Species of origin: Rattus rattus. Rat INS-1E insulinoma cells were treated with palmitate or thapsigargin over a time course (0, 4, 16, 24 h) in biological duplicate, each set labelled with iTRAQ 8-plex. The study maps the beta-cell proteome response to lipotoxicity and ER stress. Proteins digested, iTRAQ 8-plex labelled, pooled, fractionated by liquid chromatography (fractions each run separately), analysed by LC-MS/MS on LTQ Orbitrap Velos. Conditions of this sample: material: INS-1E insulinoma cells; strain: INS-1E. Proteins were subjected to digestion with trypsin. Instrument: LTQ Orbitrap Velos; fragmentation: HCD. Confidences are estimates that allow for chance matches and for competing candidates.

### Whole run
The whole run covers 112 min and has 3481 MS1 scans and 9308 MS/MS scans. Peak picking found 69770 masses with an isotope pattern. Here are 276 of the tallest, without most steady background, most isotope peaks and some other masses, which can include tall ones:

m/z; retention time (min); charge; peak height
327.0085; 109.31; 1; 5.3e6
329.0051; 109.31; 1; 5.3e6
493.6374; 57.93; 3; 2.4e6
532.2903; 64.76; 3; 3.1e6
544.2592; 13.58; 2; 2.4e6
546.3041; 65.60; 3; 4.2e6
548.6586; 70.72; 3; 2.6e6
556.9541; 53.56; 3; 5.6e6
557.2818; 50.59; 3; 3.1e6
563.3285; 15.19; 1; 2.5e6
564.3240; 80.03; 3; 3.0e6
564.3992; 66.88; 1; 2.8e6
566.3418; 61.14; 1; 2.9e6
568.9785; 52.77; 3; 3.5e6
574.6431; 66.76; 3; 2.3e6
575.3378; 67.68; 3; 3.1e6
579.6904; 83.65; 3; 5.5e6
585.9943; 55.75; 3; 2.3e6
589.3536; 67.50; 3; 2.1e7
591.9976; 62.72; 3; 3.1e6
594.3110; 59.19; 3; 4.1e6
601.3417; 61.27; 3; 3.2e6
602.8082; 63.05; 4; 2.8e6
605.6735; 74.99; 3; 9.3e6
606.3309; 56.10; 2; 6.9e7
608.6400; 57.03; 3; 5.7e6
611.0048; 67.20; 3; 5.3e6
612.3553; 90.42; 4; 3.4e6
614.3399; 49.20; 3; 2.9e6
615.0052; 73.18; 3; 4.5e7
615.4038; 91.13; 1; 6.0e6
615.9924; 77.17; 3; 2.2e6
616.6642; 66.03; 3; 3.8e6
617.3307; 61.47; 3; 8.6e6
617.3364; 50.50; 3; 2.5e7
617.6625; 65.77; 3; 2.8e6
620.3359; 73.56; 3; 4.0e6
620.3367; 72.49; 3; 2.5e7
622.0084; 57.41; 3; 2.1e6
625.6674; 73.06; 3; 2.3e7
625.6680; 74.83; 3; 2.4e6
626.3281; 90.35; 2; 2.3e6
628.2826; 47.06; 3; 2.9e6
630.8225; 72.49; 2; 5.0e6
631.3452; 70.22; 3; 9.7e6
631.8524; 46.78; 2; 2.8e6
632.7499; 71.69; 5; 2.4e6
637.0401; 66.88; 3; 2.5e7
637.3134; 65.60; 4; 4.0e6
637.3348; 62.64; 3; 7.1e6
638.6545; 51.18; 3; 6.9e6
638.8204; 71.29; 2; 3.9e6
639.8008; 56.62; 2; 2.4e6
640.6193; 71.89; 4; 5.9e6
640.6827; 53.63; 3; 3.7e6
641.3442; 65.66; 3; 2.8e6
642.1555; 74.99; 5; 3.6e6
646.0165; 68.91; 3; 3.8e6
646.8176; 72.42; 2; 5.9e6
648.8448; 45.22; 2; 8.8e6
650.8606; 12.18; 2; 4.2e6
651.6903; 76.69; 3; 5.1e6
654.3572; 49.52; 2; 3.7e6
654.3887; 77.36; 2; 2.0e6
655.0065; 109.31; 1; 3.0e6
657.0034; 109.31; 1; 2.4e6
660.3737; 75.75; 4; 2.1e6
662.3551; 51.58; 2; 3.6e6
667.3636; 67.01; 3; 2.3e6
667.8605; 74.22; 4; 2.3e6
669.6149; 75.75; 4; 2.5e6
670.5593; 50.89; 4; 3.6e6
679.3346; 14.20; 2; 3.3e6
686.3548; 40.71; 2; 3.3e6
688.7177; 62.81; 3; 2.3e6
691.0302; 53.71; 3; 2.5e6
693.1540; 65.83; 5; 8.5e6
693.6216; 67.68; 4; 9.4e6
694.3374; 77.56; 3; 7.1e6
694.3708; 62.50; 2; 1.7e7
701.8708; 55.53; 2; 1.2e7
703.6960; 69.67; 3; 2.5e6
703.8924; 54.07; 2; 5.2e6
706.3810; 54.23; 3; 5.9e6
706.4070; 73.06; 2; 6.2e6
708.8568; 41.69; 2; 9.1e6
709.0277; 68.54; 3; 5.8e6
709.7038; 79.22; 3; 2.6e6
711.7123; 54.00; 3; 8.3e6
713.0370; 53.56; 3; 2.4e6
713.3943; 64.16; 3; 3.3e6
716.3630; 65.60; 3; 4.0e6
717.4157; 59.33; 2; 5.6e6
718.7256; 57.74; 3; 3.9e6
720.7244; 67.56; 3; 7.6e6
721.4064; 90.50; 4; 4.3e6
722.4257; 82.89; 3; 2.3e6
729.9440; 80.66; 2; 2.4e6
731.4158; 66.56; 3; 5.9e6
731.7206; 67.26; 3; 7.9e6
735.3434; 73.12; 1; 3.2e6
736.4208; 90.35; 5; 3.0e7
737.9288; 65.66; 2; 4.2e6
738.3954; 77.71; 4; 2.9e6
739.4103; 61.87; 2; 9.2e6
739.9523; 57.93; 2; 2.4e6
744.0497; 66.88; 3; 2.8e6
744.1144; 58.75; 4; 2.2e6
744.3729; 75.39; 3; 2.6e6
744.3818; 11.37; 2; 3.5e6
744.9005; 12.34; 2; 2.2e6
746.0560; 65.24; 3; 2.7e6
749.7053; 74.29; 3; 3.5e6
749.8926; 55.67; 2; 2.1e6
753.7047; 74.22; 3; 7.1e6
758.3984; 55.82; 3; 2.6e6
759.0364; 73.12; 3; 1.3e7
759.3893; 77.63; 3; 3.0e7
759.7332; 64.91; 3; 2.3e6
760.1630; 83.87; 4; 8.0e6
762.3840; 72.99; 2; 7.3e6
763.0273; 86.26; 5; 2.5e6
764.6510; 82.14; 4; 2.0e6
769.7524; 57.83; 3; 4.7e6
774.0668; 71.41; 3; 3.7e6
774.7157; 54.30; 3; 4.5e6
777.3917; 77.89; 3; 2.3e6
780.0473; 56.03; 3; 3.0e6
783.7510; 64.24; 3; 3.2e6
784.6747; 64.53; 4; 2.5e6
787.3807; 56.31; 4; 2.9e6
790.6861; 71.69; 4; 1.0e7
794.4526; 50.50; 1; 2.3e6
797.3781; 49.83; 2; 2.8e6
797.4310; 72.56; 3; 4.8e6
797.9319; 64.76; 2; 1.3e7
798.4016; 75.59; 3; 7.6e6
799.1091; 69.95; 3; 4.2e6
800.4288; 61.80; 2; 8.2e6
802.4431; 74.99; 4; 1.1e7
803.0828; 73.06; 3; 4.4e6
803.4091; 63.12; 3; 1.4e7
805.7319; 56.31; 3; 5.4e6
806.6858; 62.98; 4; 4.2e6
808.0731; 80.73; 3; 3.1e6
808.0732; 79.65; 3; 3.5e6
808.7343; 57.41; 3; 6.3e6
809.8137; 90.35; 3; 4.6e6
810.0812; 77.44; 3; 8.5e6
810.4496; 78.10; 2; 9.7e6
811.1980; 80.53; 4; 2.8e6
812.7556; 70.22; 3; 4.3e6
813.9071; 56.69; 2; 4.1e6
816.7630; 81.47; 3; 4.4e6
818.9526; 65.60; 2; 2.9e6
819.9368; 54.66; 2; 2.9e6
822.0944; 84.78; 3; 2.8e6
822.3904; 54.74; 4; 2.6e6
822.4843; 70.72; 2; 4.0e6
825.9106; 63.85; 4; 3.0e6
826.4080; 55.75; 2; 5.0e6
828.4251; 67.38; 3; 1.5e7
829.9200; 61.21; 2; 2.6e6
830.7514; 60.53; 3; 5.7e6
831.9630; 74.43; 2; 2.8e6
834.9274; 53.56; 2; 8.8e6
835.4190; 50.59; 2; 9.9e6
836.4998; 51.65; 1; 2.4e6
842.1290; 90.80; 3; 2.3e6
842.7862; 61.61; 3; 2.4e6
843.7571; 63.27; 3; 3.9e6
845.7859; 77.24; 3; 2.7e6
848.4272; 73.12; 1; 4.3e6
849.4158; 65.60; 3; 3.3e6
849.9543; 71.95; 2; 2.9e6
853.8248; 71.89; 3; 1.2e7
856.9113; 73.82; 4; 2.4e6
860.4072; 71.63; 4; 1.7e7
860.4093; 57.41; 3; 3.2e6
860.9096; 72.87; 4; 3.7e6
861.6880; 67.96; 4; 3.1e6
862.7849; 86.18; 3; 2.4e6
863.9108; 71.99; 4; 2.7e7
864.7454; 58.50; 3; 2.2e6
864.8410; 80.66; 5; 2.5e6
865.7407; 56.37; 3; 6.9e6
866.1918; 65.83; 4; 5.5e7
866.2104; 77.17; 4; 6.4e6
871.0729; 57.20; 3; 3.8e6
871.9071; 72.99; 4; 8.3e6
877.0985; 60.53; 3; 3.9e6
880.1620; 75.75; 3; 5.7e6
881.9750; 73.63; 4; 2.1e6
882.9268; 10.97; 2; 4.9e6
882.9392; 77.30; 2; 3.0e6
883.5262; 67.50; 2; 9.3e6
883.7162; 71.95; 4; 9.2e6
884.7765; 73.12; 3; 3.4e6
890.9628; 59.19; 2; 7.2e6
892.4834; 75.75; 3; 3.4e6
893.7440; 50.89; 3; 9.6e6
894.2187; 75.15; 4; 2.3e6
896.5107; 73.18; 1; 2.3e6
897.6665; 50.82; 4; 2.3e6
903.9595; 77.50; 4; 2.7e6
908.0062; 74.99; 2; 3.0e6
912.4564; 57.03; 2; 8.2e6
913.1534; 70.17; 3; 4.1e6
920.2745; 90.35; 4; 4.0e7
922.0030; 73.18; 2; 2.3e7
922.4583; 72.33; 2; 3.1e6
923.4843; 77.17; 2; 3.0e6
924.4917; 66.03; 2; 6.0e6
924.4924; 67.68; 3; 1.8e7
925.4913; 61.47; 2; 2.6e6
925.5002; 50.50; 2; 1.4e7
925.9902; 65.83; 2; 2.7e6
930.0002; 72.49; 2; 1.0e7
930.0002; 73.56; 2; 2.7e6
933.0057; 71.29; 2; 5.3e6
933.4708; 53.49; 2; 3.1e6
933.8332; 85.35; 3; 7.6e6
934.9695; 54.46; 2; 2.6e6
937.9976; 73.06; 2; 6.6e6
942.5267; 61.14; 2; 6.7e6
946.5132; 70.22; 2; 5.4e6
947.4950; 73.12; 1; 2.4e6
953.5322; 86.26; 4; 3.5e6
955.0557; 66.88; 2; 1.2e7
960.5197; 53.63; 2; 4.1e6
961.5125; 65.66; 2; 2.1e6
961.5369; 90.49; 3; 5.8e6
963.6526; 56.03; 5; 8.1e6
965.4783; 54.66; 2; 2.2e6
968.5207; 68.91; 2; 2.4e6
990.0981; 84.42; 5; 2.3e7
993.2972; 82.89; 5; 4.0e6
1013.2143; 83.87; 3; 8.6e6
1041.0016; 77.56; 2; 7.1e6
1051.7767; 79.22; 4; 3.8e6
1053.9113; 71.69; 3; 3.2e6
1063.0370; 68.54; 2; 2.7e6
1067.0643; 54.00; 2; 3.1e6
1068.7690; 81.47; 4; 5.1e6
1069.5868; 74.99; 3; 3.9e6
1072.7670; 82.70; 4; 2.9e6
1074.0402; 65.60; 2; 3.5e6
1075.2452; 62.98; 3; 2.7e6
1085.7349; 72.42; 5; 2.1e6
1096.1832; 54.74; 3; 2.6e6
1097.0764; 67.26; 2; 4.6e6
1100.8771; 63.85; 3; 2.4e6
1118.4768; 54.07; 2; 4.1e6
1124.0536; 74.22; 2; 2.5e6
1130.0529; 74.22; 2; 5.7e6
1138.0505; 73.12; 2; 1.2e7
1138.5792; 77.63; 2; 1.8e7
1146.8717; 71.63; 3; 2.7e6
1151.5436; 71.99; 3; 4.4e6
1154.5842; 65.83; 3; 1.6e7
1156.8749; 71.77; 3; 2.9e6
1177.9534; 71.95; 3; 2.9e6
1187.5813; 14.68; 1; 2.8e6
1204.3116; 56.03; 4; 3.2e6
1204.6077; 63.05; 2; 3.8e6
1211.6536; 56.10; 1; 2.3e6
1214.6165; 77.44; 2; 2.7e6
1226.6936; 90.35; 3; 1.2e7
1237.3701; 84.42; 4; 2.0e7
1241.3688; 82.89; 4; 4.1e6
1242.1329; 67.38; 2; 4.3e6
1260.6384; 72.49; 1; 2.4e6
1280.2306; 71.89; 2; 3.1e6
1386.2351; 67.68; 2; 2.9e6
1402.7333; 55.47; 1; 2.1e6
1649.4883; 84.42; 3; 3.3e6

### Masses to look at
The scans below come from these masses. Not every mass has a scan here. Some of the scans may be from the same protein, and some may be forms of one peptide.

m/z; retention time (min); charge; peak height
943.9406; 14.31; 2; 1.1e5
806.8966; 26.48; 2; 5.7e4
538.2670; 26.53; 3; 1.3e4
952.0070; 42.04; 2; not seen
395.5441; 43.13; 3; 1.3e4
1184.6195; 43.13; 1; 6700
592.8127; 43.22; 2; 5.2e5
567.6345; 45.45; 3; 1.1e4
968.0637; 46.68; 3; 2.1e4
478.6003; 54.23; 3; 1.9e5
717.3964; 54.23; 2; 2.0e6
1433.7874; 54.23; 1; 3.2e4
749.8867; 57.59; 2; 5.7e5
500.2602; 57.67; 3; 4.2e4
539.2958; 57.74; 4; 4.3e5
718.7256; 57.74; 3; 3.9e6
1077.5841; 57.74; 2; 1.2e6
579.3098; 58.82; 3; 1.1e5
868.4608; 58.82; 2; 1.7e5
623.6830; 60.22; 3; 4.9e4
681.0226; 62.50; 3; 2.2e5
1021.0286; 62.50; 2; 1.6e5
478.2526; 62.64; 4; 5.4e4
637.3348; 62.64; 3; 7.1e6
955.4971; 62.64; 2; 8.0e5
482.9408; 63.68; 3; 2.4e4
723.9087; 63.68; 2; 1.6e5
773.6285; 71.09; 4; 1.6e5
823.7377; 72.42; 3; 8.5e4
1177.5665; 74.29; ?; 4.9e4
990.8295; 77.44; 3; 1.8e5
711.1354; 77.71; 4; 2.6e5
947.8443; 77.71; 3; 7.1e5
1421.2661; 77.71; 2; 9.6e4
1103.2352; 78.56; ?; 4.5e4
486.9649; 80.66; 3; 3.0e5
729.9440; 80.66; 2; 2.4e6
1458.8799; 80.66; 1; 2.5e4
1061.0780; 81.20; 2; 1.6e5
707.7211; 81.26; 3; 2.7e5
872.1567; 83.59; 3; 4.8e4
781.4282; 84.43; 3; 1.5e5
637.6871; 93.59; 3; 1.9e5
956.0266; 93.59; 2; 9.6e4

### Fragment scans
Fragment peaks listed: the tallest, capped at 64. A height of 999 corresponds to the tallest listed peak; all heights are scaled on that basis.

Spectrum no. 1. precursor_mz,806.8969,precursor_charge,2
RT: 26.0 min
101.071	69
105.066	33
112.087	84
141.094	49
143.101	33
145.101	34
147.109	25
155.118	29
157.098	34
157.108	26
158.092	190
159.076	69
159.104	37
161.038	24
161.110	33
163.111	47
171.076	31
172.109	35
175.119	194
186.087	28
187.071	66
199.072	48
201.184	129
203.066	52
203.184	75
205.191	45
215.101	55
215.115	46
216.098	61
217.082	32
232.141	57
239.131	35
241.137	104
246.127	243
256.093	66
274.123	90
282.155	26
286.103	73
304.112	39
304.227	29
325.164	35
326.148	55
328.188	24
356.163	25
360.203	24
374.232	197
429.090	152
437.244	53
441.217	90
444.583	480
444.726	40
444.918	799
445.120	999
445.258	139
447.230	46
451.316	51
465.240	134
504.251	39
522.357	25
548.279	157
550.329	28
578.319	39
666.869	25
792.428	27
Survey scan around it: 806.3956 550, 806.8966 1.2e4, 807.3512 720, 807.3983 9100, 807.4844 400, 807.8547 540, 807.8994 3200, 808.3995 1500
Best match: (itraq8)-C(cam)LVDASDTSQGR [99%]
From: NAD(+) hydrolase SARM1 (Sarm1, D3ZUM2, Rattus norvegicus)
Annotation: y(1) = 175.119, y(1)-NH3 = 158.092, y(5) = 548.279, b(1) = 465.240, immonium R-NH3 = 112.087, immonium Q = 101.071, y(2) = 232.141, a(1) = 437.244, y(2)-NH3 = 215.115, y(4) = 447.230, b(2) = 578.319, a(2) = 550.329, b(4) = 792.428, y(1)-H2O = 157.108, y(3) = 360.203

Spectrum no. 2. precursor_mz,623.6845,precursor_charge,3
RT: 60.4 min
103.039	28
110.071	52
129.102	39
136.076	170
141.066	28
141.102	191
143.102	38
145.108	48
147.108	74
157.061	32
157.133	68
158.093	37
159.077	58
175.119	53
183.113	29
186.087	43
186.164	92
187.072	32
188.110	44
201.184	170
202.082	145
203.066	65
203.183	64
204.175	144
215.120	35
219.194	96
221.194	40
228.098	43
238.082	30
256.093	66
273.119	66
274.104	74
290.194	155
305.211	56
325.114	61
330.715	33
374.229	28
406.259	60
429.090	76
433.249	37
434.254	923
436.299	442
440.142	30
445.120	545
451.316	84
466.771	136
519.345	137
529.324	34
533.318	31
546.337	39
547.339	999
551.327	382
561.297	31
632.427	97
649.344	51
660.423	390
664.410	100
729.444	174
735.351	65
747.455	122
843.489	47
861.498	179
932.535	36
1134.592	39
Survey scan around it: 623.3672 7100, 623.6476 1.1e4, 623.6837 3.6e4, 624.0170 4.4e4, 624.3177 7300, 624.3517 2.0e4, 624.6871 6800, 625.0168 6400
Best match: unassigned

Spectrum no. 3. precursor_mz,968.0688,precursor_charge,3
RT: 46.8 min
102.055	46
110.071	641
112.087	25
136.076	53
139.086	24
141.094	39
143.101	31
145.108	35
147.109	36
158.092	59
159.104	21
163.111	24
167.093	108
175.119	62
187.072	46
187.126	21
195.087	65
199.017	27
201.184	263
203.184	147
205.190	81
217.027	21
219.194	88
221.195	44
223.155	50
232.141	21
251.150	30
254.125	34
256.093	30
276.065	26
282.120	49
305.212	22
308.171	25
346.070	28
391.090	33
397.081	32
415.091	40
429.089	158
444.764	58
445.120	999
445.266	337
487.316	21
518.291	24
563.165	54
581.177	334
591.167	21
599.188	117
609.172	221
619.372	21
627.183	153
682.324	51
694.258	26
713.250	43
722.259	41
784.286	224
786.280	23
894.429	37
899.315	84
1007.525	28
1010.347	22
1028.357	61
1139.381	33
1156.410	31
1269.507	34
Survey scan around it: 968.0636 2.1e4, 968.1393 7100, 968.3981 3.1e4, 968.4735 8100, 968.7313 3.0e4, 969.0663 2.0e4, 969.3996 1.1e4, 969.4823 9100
Best match: no reliable match

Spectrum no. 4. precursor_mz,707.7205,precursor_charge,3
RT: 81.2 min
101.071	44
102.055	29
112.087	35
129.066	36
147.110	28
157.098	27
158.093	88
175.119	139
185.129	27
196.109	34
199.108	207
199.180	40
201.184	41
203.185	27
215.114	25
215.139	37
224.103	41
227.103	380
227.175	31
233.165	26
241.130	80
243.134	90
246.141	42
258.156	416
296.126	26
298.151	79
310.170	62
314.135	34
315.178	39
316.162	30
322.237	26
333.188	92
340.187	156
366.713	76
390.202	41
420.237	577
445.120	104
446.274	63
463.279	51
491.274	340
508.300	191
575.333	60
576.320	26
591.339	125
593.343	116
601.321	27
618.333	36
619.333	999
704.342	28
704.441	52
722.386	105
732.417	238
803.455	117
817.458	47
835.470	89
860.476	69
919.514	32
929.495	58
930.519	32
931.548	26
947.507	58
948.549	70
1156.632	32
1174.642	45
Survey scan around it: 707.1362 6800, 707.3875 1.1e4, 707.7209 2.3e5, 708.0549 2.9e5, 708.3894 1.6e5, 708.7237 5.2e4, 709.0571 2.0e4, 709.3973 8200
Best match: (itraq8)-DAQLAGSPELLEFLGTR [99%]
From: HCLS1-binding protein 3 (RGD1311331_predicted, A6HAL7, Rattus norvegicus)
Annotation: b(3) = 619.333, b(1) = 420.237, y(2)-H2O = 258.156, PE internal = 227.103, b(2) = 491.274, b(4) = 732.417, PE-CO internal = 199.108, PEL internal = 340.187, y(1) = 175.119, a(3) = 591.339, b(5) = 803.455, y(5) = 593.343, y(6) = 722.386, y(3) = 333.188, EL internal = 243.134, y(7) = 835.470, y(1)-NH3 = 158.093, y(8) = 948.549, b(6) = 860.476, y(4) = 446.274, y(5)-H2O = 575.333, b(7) = 947.507, b(7)-H2O = 929.495, a(2) = 463.279, y(7)-H2O = 817.458, y(10) = 1174.642, immonium Q = 101.071, LEF internal = 390.202, LL-CO internal = 199.180, y(3)-H2O = 315.178, EL-CO internal = 215.139, AG internal = 129.066, immonium R-NH3 = 112.087, SPE internal = 314.135, y(10)-H2O = 1156.632, a(7) = 919.514, LL internal = 227.175, y(3)-NH3 = 316.162, immonium E = 102.055, LA internal = 185.129, b(3)-H2O = 601.321, y(5)-NH3 = 576.320, SPE-H2O internal = 296.126

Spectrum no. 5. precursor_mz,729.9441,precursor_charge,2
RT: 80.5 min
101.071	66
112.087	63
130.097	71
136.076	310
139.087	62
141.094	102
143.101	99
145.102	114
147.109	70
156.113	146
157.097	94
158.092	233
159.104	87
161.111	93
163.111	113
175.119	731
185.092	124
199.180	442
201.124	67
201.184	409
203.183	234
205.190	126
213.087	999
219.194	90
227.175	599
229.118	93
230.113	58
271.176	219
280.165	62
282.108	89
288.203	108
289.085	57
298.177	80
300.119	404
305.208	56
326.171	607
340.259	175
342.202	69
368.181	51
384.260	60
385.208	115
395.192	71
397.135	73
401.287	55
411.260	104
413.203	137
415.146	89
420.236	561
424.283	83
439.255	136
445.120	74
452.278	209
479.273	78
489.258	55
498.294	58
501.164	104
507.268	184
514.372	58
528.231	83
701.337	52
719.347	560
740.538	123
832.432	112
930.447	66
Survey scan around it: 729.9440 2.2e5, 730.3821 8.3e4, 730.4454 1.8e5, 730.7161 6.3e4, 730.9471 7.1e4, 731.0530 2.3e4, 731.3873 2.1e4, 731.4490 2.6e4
Best match: (itraq8)-DSPDLLLLLR [99%]
From: Negative elongation factor complex member B (Nelfb, D4ACV0, Rattus norvegicus)
Annotation: y(1) = 175.119, PDL internal = 326.171, b(1) = 420.236, b(4) = 719.347, SPD internal = 300.119, y(1)-NH3 = 158.092, y(2)-NH3 = 271.176, b(2) = 507.268, LLL internal = 340.259, SPDL internal = 413.203, PDLL internal = 439.255, y(6) = 740.538, b(5) = 832.432, y(2) = 288.203, SPD-H2O internal = 282.108, a(2) = 479.273, DLL internal = 342.202, immonium R-NH3 = 112.087, y(3)-NH3 = 384.260, y(4) = 514.372, tag ion = 305.208, y(3) = 401.287, b(2)-H2O = 489.258, b(4)-H2O = 701.337

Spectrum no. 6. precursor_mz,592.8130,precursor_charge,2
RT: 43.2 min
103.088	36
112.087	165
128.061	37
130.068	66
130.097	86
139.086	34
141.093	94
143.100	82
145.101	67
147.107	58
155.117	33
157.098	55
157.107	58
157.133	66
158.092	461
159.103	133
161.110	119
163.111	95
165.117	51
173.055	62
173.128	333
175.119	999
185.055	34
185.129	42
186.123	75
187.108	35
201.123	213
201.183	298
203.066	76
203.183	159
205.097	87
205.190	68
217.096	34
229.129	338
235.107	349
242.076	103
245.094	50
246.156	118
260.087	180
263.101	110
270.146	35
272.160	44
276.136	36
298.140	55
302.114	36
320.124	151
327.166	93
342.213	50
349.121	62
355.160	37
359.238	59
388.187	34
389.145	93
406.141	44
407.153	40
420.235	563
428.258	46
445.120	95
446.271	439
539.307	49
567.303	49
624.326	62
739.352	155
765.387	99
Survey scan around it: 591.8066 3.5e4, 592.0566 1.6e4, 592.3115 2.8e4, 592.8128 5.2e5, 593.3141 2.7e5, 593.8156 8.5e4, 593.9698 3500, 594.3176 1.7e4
Best match: (itraq8)-DFGDSLAR [99%]
From: Vacuolar protein sorting 13 homolog C (Vps13c, A0A8I5ZMR7, Rattus norvegicus)
Annotation: y(1) = 175.119, b(1) = 420.235, y(1)-NH3 = 158.092, y(4) = 446.271, y(2)-NH3 = 229.129, SL-CO internal = 173.128, SL internal = 201.123, GDS internal = 260.087, immonium R-NH3 = 112.087, b(4) = 739.352, FGD internal = 320.124, y(2) = 246.156, GDS-H2O internal = 242.076, y(7) = 765.387, FG internal = 205.097, DS internal = 203.066, LA-CO internal = 157.133, b(3) = 624.326, GD internal = 173.055, y(3) = 359.238, y(1)-H2O = 157.107, y(3)-NH3 = 342.213, a(2) = 539.307, b(2) = 567.303, y(4)-H2O = 428.258, SLA internal = 272.160, LA internal = 185.129, FGDS internal = 407.153, DS-H2O internal = 185.055

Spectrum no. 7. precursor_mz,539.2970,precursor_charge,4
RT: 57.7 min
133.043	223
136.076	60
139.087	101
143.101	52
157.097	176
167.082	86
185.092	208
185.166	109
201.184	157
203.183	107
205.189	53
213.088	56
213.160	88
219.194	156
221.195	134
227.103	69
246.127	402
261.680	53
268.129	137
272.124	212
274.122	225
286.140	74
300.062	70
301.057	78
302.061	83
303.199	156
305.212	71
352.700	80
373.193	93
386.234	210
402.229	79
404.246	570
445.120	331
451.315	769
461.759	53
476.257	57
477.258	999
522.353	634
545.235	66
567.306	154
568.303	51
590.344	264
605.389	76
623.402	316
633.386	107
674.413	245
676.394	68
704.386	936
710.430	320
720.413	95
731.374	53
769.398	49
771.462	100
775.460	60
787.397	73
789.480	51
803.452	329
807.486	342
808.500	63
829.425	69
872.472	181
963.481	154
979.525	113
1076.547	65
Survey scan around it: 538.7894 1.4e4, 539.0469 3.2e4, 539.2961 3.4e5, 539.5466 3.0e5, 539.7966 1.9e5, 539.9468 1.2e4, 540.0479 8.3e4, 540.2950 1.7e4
Best match: (itraq8)-GDINVC(cam)IVGDPSTAK(itraq8) [99%]
From: DNA replication licensing factor MCM6 (Mcm6, A0ABK0L4H1, Rattus norvegicus)
Annotation: b(2) = 477.258, b(4) = 704.386, y(1) = 451.315, y(2) = 522.353, y(5)^2+ = 404.246, C(cam)I-CO internal = 246.127, y(5) = 807.486, b(5) = 803.452, y(4) = 710.430, y(3) = 623.402, b(3) = 590.344, C(cam)I internal = 274.122, immonium C(cam) = 133.043, VGD internal = 272.124, PS internal = 185.092, VG internal = 157.097, y(3)-H2O^2+ = 303.199, b(6) = 963.481, PST-H2O internal = 268.129, y(7) = 979.525, IV-CO internal = 185.166, VC(cam)I internal = 373.193, IV internal = 213.160, PS-H2O internal = 167.082, y(3)-H2O = 605.389, PST internal = 286.140, tag ion = 305.212, a(4) = 676.394, y(5) isotope = 808.500, a(5) = 775.460, DP internal = 213.088, y(2)^2+ = 261.680, y(6)^2+ = 461.759, y(5)-H2O = 789.480

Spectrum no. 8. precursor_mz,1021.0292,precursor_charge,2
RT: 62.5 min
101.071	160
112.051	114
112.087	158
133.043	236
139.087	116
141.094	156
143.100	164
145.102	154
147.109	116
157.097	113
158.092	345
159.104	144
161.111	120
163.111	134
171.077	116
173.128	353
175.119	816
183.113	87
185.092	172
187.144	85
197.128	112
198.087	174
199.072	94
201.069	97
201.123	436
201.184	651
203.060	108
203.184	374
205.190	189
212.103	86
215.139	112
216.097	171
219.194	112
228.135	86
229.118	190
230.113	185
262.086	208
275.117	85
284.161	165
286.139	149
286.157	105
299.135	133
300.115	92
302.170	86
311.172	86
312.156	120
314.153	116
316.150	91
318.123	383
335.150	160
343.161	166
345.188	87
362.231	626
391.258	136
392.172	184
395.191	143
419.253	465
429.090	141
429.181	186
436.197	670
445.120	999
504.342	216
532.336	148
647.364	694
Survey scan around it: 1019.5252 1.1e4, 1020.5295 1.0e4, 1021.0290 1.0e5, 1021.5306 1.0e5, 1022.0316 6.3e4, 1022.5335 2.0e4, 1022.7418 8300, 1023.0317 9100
Best match: (itraq8)-GGLDLTTQSLTVDTC(cam)R [90%]
From: Leucine rich repeat containing 45 (Lrrc45, A0A0G2K878, Rattus norvegicus)
Annotation: y(1) = 175.119, b(4) = 647.364, y(3) = 436.197, b(1) = 362.231, b(2) = 419.253, y(2)-NH3 = 318.123, y(1)-NH3 = 158.092, immonium C(cam) = 133.043, a(3) = 504.342, SLT-H2O internal = 284.161, y(2) = 335.150, immonium Q = 101.071, immonium R-NH3 = 112.087, GLD internal = 286.139, b(3) = 532.336, a(2) = 391.258, TVD internal = 316.150, SLT internal = 302.170

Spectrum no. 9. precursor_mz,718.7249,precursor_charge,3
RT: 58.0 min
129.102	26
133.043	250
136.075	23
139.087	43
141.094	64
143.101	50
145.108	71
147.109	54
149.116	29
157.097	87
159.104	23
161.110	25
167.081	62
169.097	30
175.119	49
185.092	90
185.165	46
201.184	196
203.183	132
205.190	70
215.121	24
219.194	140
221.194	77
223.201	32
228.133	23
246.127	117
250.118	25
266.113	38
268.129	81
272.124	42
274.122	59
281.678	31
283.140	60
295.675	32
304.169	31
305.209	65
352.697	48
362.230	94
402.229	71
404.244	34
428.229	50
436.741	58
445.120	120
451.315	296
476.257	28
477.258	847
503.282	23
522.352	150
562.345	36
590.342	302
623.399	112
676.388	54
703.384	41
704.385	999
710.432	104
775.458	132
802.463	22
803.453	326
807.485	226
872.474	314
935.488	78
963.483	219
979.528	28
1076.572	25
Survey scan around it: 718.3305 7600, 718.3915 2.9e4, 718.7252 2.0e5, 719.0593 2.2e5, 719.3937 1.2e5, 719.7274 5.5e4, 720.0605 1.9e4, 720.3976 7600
Same neutral mass as scan 7, at another charge and at about the same time. Shared peaks include that scan's b(6), y(1), y(2), y(3), y(4), y(5), y(5)^2+ and y(7).
Best match: (itraq8)-GDINVC(cam)IVGDPSTAK(itraq8) [99%]
From: DNA replication licensing factor MCM6 (Mcm6, A0ABK0L4H1, Rattus norvegicus)
Annotation: b(4) = 704.385, b(2) = 477.258, b(5) = 803.453, b(3) = 590.342, y(1) = 451.315, immonium C(cam) = 133.043, y(5) = 807.485, b(6) = 963.483, y(2) = 522.352, a(5) = 775.458, C(cam)I-CO internal = 246.127, y(3) = 623.399, y(4) = 710.432, b(1) = 362.230, PS internal = 185.092, VG internal = 157.097, a(6) = 935.488, tag ion = 305.209, PS-H2O internal = 167.081, C(cam)I internal = 274.122, a(4) = 676.388, VGD internal = 272.124, a(3) = 562.345, y(5)^2+ = 404.244, y(7) = 979.528, VG-CO internal = 129.102, b(7) = 1076.572, IN internal = 228.133

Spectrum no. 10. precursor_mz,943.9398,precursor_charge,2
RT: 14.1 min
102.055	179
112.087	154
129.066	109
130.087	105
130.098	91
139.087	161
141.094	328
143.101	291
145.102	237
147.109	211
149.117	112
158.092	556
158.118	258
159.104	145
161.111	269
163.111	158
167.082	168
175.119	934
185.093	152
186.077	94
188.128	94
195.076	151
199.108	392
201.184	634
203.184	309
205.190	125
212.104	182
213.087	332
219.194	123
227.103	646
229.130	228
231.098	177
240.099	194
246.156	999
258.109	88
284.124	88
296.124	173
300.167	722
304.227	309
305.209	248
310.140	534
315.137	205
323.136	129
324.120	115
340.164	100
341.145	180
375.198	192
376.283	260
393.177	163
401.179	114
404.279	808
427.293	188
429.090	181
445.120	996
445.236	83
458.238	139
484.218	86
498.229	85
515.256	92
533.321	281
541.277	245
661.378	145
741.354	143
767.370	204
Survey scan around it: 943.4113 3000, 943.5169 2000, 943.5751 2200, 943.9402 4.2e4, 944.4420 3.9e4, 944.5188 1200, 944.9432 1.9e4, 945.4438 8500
Best match: (itraq8)-VEQTETPEM(ox)M(ox)EAR [99%]
From: DNA mismatch repair protein (Msh6, D4A0U9, Rattus norvegicus)
Annotation: y(2) = 246.156, y(1) = 175.119, b(1) = 404.279, y(1)-NH3 = 158.092, b(2) = 533.321, a(1) = 376.283, tag ion = 305.209, y(2)-NH3 = 229.130, y(3) = 375.198, immonium E = 102.055, immonium R-NH3 = 112.087, b(3) = 661.378, y(4)-CH4SO = 458.238

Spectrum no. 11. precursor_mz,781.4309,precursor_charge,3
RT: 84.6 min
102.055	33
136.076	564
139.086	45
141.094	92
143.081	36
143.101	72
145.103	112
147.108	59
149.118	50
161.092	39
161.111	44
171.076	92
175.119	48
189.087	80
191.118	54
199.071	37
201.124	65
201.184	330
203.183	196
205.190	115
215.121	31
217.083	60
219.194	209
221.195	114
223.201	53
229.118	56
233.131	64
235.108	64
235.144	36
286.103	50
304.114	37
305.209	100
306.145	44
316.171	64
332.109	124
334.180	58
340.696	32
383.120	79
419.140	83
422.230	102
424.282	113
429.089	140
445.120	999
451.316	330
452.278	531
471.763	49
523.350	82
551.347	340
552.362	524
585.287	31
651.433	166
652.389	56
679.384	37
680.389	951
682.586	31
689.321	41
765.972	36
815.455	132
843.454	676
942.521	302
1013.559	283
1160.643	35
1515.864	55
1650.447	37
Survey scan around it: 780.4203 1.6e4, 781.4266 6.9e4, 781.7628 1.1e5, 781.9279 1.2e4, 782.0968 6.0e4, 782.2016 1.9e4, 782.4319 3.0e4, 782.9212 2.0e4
Best match: (itraq8)-FVEYVAFSTDDLVTK(itraq8) [99%]
From: Xylosyltransferase 1 (Xylt1, Q9EPI1, Rattus norvegicus)
Annotation: b(3) = 680.389, b(4) = 843.454, immonium Y = 136.076, b(1) = 452.278, y(2) = 552.362, b(2) = 551.347, y(1) = 451.316, b(5) = 942.521, b(6) = 1013.559, y(3) = 651.433, a(4) = 815.455, TDD internal = 332.109, a(1) = 424.282, tag ion = 305.209, ST-H2O internal = 171.076, STDD internal = 419.140, a(2) = 523.350, ST internal = 189.087, VT internal = 201.124, FS internal = 235.108, TD internal = 217.083, YVA internal = 334.180, VE internal = 229.118, a(3) = 652.389, STD-H2O internal = 286.103, AFS internal = 306.145, ST-CO internal = 161.092, TD-H2O internal = 199.071, STD internal = 304.114, immonium E = 102.055

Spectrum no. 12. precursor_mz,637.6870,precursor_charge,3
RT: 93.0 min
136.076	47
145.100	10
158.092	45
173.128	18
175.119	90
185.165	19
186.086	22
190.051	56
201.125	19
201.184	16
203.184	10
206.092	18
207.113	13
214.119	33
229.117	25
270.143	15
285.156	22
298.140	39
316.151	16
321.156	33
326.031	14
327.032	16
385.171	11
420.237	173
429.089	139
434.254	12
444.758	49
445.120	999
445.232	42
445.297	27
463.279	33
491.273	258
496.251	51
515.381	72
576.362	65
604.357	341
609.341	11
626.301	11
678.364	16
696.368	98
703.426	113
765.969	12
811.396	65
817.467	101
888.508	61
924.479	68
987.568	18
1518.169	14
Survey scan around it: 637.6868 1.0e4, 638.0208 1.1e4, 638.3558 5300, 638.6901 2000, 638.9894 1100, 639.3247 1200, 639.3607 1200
Best match: (itraq8)-DALVNAVIDSLSAYR [99%]
From: SEC24 homolog A, COPII coat complex component (Sec24a, D3ZZA8, Rattus norvegicus)
Annotation: b(3) = 604.357, b(2) = 491.273, b(1) = 420.237, b(4) = 703.426, b(5) = 817.467, y(6) = 696.368, y(1) = 175.119, y(8) = 924.479, a(3) = 576.362, y(7) = 811.396, b(6) = 888.508, y(4) = 496.251, immonium Y = 136.076, y(1)-NH3 = 158.092, IDS-H2O internal = 298.140, y(2)-NH3 = 321.156, VN internal = 214.119, a(2) = 463.279, ID internal = 229.117, NA internal = 186.086, VNA internal = 285.156, SL internal = 201.125, SL-CO internal = 173.128, b(7) = 987.568, y(6)-H2O = 678.364, IDS internal = 316.151, y(5) = 609.341

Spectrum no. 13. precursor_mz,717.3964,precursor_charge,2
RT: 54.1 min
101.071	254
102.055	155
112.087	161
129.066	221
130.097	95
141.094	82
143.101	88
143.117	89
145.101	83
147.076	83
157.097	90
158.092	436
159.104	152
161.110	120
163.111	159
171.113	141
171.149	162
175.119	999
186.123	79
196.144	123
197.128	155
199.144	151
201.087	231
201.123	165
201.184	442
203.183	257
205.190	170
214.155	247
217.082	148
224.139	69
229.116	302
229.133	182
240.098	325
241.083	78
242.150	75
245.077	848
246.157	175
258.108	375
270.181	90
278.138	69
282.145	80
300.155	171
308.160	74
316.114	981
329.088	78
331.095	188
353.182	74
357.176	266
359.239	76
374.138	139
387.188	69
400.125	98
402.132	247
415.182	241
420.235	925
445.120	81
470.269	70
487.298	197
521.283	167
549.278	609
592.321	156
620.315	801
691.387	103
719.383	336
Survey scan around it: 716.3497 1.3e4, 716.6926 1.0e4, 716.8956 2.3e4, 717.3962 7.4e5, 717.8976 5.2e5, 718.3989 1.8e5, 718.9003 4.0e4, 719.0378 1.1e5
Best match: (itraq8)-DEAVVEQIAR [99%]
From: Myb-binding protein 1A (Mybbp1a, O35821, Rattus norvegicus)
Annotation: y(1) = 175.119, b(1) = 420.235, b(3) = 620.315, b(2) = 549.278, y(1)-NH3 = 158.092, b(4) = 719.383, VEQ internal = 357.176, immonium Q = 101.071, y(4) = 487.298, y(2)-NH3 = 229.133, y(2) = 246.157, y(5)-NH3^2+ = 300.155, a(2) = 521.283, immonium R-NH3 = 112.087, a(3) = 592.321, immonium E = 102.055, a(4) = 691.387, AVV internal = 270.181, y(3) = 359.239, y(4)-NH3 = 470.269

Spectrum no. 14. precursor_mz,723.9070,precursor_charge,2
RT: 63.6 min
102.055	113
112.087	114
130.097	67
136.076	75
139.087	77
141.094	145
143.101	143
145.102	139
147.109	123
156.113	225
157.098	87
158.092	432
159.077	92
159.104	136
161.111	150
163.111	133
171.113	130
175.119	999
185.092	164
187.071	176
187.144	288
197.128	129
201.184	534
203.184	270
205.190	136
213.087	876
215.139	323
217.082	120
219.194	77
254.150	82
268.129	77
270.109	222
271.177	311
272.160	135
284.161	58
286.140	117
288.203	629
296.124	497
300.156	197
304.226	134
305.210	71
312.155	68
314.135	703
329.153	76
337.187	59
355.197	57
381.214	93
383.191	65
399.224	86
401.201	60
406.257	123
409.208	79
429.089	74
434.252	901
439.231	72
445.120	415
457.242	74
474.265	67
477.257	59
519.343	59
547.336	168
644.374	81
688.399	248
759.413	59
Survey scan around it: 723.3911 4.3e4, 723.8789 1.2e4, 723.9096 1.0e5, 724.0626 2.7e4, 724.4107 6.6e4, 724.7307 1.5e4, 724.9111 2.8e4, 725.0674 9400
Best match: (itraq8)-ELPDTLGELR [99%]
From: E3 ubiquitin-protein ligase LRSAM1 (Lrsam1, A0A8I6AEY5, Rattus norvegicus)
Annotation: y(1) = 175.119, b(1) = 434.252, PDT internal = 314.135, y(2) = 288.203, PDT-H2O internal = 296.124, y(1)-NH3 = 158.092, y(2)-NH3 = 271.177, y(6) = 688.399, LGE internal = 300.156, b(2) = 547.336, TLG internal = 272.160, a(1) = 406.257, immonium R-NH3 = 112.087, immonium E = 102.055, y(3)-H2O = 399.224, TLG-H2O internal = 254.150, y(4)-NH3 = 457.242, tag ion = 305.210, y(4) = 474.265, TLGE internal = 401.201, a(2) = 519.343, b(4) = 759.413

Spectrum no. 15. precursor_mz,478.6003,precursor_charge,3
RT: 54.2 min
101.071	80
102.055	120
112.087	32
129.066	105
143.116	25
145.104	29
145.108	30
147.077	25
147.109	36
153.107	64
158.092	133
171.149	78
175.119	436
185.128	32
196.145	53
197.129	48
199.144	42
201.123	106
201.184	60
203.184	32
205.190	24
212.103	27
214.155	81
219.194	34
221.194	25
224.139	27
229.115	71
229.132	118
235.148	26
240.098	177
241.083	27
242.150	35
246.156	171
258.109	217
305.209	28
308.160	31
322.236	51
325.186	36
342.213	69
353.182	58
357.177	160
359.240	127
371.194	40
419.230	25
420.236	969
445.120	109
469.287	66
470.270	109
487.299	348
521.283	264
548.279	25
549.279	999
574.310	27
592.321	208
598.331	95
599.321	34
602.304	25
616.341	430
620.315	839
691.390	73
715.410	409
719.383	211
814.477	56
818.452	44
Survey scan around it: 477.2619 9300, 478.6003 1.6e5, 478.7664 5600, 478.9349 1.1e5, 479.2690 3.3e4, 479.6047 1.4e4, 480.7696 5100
Same neutral mass as scan 13, in a different charge state and at about the same time. The peaks in common include scan 13's b(1), b(2), b(3), b(4), y(1), y(2), y(3) and y(4).
Best match: (itraq8)-DEAVVEQIAR [99%]
From: Myb-binding protein 1A (Mybbp1a, O35821, Rattus norvegicus)
Annotation: b(2) = 549.279, b(1) = 420.236, b(3) = 620.315, y(1) = 175.119, y(5) = 616.341, y(6) = 715.410, y(4) = 487.299, a(2) = 521.283, EQ internal = 258.109, b(4) = 719.383, a(3) = 592.321, EQ-H2O internal = 240.098, y(2) = 246.156, VEQ internal = 357.177, y(1)-NH3 = 158.092, y(3) = 359.240, immonium E = 102.055, y(2)-NH3 = 229.132, y(4)-NH3 = 470.270, VE-CO internal = 201.123, y(5)-H2O = 598.331, QI-CO internal = 214.155, immonium Q = 101.071, VV-CO internal = 171.149, a(4) = 691.390, VE internal = 229.115, y(3)-NH3 = 342.213, y(4)-H2O = 469.287, EQI-H2O internal = 353.182, y(7) = 814.477, b(5) = 818.452, VV internal = 199.144, EQI internal = 371.194, QI internal = 242.150, IA internal = 185.128, immonium R-NH3 = 112.087, tag ion = 305.209, b(3)-H2O = 602.304

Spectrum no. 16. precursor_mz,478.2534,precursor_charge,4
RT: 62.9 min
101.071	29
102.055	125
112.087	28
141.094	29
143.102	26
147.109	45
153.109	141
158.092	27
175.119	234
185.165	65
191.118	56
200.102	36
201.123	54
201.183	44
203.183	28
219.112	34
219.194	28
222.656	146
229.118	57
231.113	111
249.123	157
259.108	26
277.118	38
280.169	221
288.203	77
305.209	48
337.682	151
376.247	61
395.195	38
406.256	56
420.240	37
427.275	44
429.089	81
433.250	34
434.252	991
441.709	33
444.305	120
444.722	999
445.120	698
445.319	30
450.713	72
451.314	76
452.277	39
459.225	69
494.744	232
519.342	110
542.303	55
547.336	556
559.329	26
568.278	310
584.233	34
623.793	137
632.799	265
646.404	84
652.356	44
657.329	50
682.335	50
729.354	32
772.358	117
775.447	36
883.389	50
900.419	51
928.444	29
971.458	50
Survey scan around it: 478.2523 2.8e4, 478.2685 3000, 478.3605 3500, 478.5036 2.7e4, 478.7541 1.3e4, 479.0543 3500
Best match: (itraq8)-ELVEFAQDDDRLR [99%]
From: Clathrin interactor 1 (Clint1, A0A0G2JW94, Rattus norvegicus)
Annotation: b(1) = 434.252, b(2) = 547.336, y(9)^2+ = 568.278, y(10)^2+ = 632.799, y(1) = 175.119, y(8)^2+ = 494.744, y(4)^2+ = 280.169, EF-CO internal = 249.123, y(5)^2+ = 337.682, y(3)^2+ = 222.656, y(10)-H2O^2+ = 623.793, immonium E = 102.055, y(3) = 444.305, y(6)-NH3 = 772.358, a(2) = 519.342, b(3) = 646.404, y(2) = 288.203, y(7)-NH3^2+ = 450.713, y(7)^2+ = 459.225, VE internal = 229.118, FA-CO internal = 191.118, a(1) = 406.256, y(4)-NH3 = 542.303, VE-CO internal = 201.123, y(7)-NH3 = 900.419, y(11)^2+ = 682.335, y(8)-NH3 = 971.458, y(5)-NH3 = 657.329, tag ion = 305.209, y(3)-NH3 = 427.275, y(6)^2+ = 395.195, EF internal = 277.118, b(4) = 775.447, AQ internal = 200.102, FA internal = 219.112, immonium Q = 101.071, immonium R-NH3 = 112.087, y(1)-NH3 = 158.092, EF-H2O internal = 259.108, y(4) = 559.329

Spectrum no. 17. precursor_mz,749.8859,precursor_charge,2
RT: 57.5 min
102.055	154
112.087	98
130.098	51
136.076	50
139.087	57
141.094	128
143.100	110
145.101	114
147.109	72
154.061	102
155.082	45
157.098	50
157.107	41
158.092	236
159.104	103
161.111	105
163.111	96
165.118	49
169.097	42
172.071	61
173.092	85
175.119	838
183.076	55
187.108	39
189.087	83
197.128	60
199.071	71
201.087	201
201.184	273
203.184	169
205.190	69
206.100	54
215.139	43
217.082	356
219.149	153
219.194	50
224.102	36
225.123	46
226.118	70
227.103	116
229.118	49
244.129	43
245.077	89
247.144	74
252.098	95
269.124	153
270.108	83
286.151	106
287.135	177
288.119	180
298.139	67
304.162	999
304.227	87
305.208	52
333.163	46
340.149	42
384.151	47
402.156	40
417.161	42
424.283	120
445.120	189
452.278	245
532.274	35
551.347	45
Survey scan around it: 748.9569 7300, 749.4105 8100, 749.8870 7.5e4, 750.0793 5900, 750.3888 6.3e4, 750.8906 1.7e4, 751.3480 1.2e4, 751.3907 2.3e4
Best match: (itraq8)-FVSEAELDER [99%]
From: NEFA-interacting nuclear protein NIP30 (Psme3ip1, Q6AY90, Rattus norvegicus)
Annotation: y(2) = 304.162, y(1) = 175.119, b(1) = 452.278, y(1)-NH3 = 158.092, SEA internal = 288.119, y(2)-NH3 = 287.135, immonium E = 102.055, a(1) = 424.283, y(2)-H2O = 286.151, immonium R-NH3 = 112.087, SEA-H2O internal = 270.108, tag ion = 305.208, b(2) = 551.347, SEAE internal = 417.161, y(1)-H2O = 157.107, y(3)-NH3 = 402.156, y(4) = 532.274

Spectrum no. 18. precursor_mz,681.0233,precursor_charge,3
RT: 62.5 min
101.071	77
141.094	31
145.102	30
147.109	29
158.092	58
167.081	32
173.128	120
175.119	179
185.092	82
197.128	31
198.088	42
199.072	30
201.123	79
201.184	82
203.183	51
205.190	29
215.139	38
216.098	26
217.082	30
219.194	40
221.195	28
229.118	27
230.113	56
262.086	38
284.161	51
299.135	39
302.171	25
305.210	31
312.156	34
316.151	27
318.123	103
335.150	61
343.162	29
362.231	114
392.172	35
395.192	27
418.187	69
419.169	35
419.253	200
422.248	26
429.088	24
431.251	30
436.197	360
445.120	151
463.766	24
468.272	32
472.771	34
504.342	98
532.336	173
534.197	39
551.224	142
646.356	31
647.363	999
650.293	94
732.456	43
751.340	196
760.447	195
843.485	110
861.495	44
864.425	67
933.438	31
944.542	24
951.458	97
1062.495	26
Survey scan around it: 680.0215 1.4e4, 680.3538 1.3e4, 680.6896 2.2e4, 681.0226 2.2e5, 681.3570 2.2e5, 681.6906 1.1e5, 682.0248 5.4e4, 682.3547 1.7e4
The same neutral mass as scan 8, in a different charge state and at about the same time. Shared peaks include scan 8's b(1), b(2), b(3), b(4), y(1), y(2) and y(3).
Best match: (itraq8)-GGLDLTTQSLTVDTC(cam)R [99%]
From: Leucine rich repeat containing 45 (Lrrc45, A0A0G2K878, Rattus norvegicus)
Annotation: b(4) = 647.363, y(3) = 436.197, b(2) = 419.253, y(6) = 751.340, b(5) = 760.447, y(1) = 175.119, b(3) = 532.336, y(4) = 551.224, SL-CO internal = 173.128, b(1) = 362.231, b(6)-H2O = 843.485, y(2)-NH3 = 318.123, a(3) = 504.342, y(8) = 951.458, y(5) = 650.293, SL internal = 201.123, immonium Q = 101.071, y(3)-H2O = 418.187, y(7) = 864.425, y(2) = 335.150, y(1)-NH3 = 158.092, TQ internal = 230.113, SLT-H2O internal = 284.161, b(6) = 861.495, a(5) = 732.456, QS-H2O internal = 198.088, y(4)-NH3 = 534.197, TC(cam) internal = 262.086, LT internal = 215.139, y(3)-NH3 = 419.169, LT-H2O internal = 197.128, tag ion = 305.210, y(8)-H2O = 933.438, DT internal = 217.082, DT-H2O internal = 199.072, LD internal = 229.118, TVD internal = 316.151, QS internal = 216.098, y(9)-NH3 = 1062.495, SLT internal = 302.171, b(7)-H2O = 944.542

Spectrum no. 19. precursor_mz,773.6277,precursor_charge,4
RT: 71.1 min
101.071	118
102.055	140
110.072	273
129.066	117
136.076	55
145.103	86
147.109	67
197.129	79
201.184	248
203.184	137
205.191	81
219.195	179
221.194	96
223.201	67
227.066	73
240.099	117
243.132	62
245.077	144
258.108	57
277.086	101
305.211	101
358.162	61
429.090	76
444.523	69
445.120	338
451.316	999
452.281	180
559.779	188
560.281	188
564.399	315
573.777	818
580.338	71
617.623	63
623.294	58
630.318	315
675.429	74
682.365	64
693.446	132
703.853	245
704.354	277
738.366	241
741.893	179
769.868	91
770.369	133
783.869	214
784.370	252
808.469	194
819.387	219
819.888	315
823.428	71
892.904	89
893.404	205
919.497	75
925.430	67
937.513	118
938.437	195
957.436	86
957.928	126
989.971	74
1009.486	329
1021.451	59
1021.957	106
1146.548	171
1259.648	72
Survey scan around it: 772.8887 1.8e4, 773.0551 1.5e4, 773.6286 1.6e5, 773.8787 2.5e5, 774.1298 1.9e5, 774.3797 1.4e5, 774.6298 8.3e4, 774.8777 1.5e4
Best match: (itraq8)-FQQDDAHIFC(cam)AM(ox)EQIEDEIK(itraq8) [99%]
From: Threonine--tRNA ligase 1, cytoplasmic (Tars1, Q5XHY5, Rattus norvegicus)
Annotation: y(1) = 451.316, b(7)^2+ = 573.777, b(6) = 1009.486, b(11)^2+ isotope = 819.888, y(2) = 564.399, b(8)^2+ = 630.318, b(9)^2+ isotope = 704.354, immonium H = 110.072, b(10)^2+ isotope = 784.370, b(9)^2+ = 703.853, b(11)^2+ = 819.387, b(10)^2+ = 783.869, y(4) = 808.469, b(1) = 452.281, b(7) = 1146.548, ED internal = 245.077, immonium E = 102.055, y(3) = 693.446, b(13)^2+ isotope = 957.928, y(5) = 937.513, immonium Q = 101.071, EQ-H2O internal = 240.099, b(14)^2+ isotope = 1021.957, M(ox)E internal = 277.086, tag ion = 305.211, b(12)^2+ = 892.904, b(13)^2+ = 957.436, y(5)-H2O = 919.497, y(3)-H2O = 675.429, ED-H2O internal = 227.066, b(2) = 580.338, b(4) = 823.428, IE internal = 243.132, IED internal = 358.162, b(14)^2+ = 1021.451, EQ internal = 258.108

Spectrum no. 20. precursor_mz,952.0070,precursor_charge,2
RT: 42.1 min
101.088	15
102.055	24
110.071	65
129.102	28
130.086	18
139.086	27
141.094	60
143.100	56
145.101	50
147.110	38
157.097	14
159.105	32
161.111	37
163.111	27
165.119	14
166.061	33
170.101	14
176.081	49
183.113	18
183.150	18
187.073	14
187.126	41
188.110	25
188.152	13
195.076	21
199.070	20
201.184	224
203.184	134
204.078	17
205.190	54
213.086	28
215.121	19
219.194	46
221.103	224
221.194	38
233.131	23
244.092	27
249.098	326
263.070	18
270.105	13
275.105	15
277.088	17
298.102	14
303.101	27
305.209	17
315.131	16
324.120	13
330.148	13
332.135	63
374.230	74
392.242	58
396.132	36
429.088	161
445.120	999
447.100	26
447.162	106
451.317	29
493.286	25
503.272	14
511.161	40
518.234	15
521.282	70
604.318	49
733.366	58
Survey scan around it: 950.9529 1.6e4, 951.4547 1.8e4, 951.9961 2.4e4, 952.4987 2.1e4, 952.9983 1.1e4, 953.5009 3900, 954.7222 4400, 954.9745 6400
Best match: (itraq8)-SNEEYIYVRGRGR [60%]
From: Transcription factor HIVEP3 (Hivep3, A6IRY0, Rattus norvegicus), if the peptide is right
Annotation: b(1) = 392.242, immonium E = 102.055, y(2)-NH3 = 215.121, tag ion = 305.209

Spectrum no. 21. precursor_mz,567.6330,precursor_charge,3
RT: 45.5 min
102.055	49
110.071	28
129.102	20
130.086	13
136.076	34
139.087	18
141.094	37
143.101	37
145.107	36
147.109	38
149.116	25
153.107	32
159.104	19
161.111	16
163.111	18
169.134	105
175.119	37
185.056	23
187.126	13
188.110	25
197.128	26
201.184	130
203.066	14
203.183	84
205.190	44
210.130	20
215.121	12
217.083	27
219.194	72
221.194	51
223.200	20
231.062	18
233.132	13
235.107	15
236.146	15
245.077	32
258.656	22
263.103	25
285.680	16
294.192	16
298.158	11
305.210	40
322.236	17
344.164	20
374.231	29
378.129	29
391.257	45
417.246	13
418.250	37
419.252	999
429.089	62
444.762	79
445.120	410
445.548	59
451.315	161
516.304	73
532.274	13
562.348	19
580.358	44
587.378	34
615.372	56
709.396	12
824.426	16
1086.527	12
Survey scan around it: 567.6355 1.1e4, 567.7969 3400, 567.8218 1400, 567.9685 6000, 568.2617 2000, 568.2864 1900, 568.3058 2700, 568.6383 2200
Best match: (itraq8)-NPVFDDEEK(itraq8) [99%]
From: ADP-ribosylation factor-binding protein GGA3 (Gga3, A0A0G2JV04, Rattus norvegicus)
Annotation: b(1) = 419.252, y(1) = 451.315, PV-CO internal = 169.134, b(2) = 516.304, b(3) = 615.372, immonium E = 102.055, a(1) = 391.257, y(2) = 580.358, tag ion = 305.210, a(3) = 587.378, DE internal = 245.077, FDD internal = 378.129, DE-CO internal = 217.083, PV internal = 197.128, FD internal = 263.103, y(2)-H2O = 562.348, DD internal = 231.062, y(4) = 824.426, FD-CO internal = 235.107, DD-CO internal = 203.066, y(6) = 1086.527, y(3) = 709.396

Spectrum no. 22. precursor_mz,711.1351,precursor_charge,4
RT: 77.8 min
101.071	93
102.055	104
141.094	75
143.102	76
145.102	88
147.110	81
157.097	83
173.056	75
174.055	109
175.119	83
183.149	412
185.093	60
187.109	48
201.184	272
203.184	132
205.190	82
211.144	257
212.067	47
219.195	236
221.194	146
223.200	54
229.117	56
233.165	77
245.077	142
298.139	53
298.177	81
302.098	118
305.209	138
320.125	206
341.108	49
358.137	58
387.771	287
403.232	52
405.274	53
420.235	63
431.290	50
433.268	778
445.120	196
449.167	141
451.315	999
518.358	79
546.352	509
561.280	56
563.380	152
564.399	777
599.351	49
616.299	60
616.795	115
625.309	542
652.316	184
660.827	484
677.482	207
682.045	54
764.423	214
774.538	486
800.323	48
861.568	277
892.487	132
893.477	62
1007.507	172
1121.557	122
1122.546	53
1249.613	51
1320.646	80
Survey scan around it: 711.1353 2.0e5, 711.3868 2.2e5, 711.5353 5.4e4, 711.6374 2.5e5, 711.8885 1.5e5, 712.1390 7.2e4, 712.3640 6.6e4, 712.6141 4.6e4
Best match: (itraq8)-QIW(diox)QDNQALFGDEVSPLLK(itraq8) [90%]
From: Negative elongation factor complex member B (Nelfb, D4ACV0, Rattus norvegicus)
Annotation: y(1) = 451.315, b(1) = 433.268, y(2) = 564.399, b(2) = 546.352, y(4) = 774.538, PL-CO internal = 183.149, y(4)^2+ = 387.771, y(5) = 861.568, PL internal = 211.144, b(3) = 764.423, y(3) = 677.482, FGD internal = 320.125, b(5) = 1007.507, DE internal = 245.077, FGDE internal = 449.167, tag ion = 305.209, b(4) = 892.487, b(6) = 1121.557, GDE internal = 302.098, immonium E = 102.055, immonium Q = 101.071, SP-CO internal = 157.097, SPL internal = 298.177, b(8) = 1320.646, a(2) = 518.358, GD internal = 173.056, b(4) isotope = 893.477, SP internal = 185.093, QDN internal = 358.137, EV internal = 229.117, a(1) = 405.274, b(6) isotope = 1122.546, b(7) = 1249.613, y(5)^2+ = 431.290, VS internal = 187.109

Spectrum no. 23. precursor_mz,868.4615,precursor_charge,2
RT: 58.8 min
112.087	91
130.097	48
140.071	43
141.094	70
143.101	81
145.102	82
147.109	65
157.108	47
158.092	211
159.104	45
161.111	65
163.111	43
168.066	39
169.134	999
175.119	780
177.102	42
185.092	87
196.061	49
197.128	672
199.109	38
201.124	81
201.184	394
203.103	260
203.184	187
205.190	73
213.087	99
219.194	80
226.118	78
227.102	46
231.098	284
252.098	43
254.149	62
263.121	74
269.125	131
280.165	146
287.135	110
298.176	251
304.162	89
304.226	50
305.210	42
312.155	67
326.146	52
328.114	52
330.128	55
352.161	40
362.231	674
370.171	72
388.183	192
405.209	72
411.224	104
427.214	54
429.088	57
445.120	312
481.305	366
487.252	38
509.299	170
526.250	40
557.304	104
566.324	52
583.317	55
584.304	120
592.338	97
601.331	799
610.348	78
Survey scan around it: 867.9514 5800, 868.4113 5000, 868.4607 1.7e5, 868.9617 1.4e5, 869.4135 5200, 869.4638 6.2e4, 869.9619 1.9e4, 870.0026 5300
Best match: (itraq8)-GFTPVVDDPVTER [99%]
From: Nebulette (Nebl, D4A164, Rattus norvegicus)
Annotation: y(5) = 601.331, y(1) = 175.119, b(1) = 362.231, a(2) = 481.305, TPV internal = 298.176, y(1)-NH3 = 158.092, y(3)-NH3 = 388.183, b(2) = 509.299, TPV-H2O internal = 280.165, y(5)-NH3 = 584.304, y(2)-NH3 = 287.135, PVVD internal = 411.224, b(3)-H2O = 592.338, immonium R-NH3 = 112.087, y(2) = 304.162, b(3) = 610.348, y(3) = 405.209, DPV internal = 312.155, y(5)-H2O = 583.317, VDD internal = 330.128, PVTE internal = 427.214, DDP internal = 328.114, y(1)-H2O = 157.108, tag ion = 305.210, PVVDD internal = 526.250, y(4)-NH3 = 487.252

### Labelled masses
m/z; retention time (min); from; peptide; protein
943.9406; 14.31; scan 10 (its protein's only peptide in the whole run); (itraq8)-VEQTETPEM(ox)M(ox)EAR; Msh6 (rests on one peptide)
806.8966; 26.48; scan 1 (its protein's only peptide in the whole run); (itraq8)-C(cam)LVDASDTSQGR; Sarm1 (rests on one peptide)
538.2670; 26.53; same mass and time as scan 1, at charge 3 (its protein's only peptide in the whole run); (itraq8)-C(cam)LVDASDTSQGR; Sarm1 (rests on one peptide)
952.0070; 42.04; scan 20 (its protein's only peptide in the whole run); (itraq8)-SNEEYIYVRGRGR (uncertain); Hivep3, if the peptide is right (rests on one peptide)
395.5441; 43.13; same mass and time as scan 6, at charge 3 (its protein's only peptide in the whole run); (itraq8)-DFGDSLAR; Vps13c (rests on one peptide)
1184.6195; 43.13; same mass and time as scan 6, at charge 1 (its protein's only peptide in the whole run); (itraq8)-DFGDSLAR; Vps13c (rests on one peptide)
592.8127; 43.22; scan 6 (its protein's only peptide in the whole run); (itraq8)-DFGDSLAR; Vps13c (rests on one peptide)
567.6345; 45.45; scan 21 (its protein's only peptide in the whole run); (itraq8)-NPVFDDEEK(itraq8); Gga3 (rests on one peptide)
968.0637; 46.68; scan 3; unlabelled; -
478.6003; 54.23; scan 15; (itraq8)-DEAVVEQIAR; Mybbp1a
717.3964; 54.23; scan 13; (itraq8)-DEAVVEQIAR; Mybbp1a
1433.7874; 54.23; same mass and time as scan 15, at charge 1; (itraq8)-DEAVVEQIAR; Mybbp1a
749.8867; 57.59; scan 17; (itraq8)-FVSEAELDER; Psme3ip1
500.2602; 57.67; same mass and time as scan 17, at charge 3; (itraq8)-FVSEAELDER; Psme3ip1
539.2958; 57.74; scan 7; (itraq8)-GDINVC(cam)IVGDPSTAK(itraq8); Mcm6
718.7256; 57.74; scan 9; (itraq8)-GDINVC(cam)IVGDPSTAK(itraq8); Mcm6
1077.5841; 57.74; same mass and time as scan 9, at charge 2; (itraq8)-GDINVC(cam)IVGDPSTAK(itraq8); Mcm6
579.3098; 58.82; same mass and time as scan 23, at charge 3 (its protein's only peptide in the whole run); (itraq8)-GFTPVVDDPVTER; Nebl (rests on one peptide)
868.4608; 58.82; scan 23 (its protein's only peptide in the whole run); (itraq8)-GFTPVVDDPVTER; Nebl (rests on one peptide)
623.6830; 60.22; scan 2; unlabelled; -
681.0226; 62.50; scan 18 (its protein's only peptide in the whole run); (itraq8)-GGLDLTTQSLTVDTC(cam)R; Lrrc45 (rests on one peptide)
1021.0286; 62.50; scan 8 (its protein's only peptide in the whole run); (itraq8)-GGLDLTTQSLTVDTC(cam)R; Lrrc45 (rests on one peptide)
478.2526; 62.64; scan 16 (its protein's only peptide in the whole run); (itraq8)-ELVEFAQDDDRLR; Clint1 (rests on one peptide)
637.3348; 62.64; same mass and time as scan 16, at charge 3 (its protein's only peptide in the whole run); (itraq8)-ELVEFAQDDDRLR; Clint1 (rests on one peptide)
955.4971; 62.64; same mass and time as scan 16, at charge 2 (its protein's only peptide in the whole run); (itraq8)-ELVEFAQDDDRLR; Clint1 (rests on one peptide)
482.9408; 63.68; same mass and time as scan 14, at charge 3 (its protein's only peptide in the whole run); (itraq8)-ELPDTLGELR; Lrsam1 (rests on one peptide)
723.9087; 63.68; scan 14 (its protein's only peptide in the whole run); (itraq8)-ELPDTLGELR; Lrsam1 (rests on one peptide)
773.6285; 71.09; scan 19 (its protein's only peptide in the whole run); (itraq8)-FQQDDAHIFC(cam)AM(ox)EQIEDEIK(itraq8); Tars1 (rests on one peptide)
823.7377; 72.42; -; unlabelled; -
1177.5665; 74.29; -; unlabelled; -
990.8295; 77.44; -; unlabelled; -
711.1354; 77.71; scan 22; (itraq8)-QIW(diox)QDNQALFGDEVSPLLK(itraq8); Nelfb
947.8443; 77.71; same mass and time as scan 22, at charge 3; (itraq8)-QIW(diox)QDNQALFGDEVSPLLK(itraq8); Nelfb
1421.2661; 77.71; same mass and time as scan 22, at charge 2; (itraq8)-QIW(diox)QDNQALFGDEVSPLLK(itraq8); Nelfb
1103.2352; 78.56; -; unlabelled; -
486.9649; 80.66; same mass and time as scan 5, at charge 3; (itraq8)-DSPDLLLLLR; Nelfb
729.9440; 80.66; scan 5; (itraq8)-DSPDLLLLLR; Nelfb
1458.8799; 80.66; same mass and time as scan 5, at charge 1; (itraq8)-DSPDLLLLLR; Nelfb
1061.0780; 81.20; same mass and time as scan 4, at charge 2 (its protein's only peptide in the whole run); (itraq8)-DAQLAGSPELLEFLGTR; HCLS1-binding protein 3 (A6HAL7) (rests on one peptide)
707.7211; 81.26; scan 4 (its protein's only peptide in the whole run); (itraq8)-DAQLAGSPELLEFLGTR; HCLS1-binding protein 3 (A6HAL7) (rests on one peptide)
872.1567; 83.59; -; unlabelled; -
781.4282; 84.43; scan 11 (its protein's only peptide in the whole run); (itraq8)-FVEYVAFSTDDLVTK(itraq8); Xylt1 (rests on one peptide)
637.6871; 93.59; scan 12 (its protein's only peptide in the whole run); (itraq8)-DALVNAVIDSLSAYR; Sec24a (rests on one peptide)
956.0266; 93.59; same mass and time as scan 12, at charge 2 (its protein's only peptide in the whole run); (itraq8)-DALVNAVIDSLSAYR; Sec24a (rests on one peptide)

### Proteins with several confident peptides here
- Scans 5 and 22: 2 peptides of Negative elongation factor complex member B (Nelfb, D4ACV0, Rattus norvegicus). These scans cover residues 199-217 and 385-394 of its 631 residues.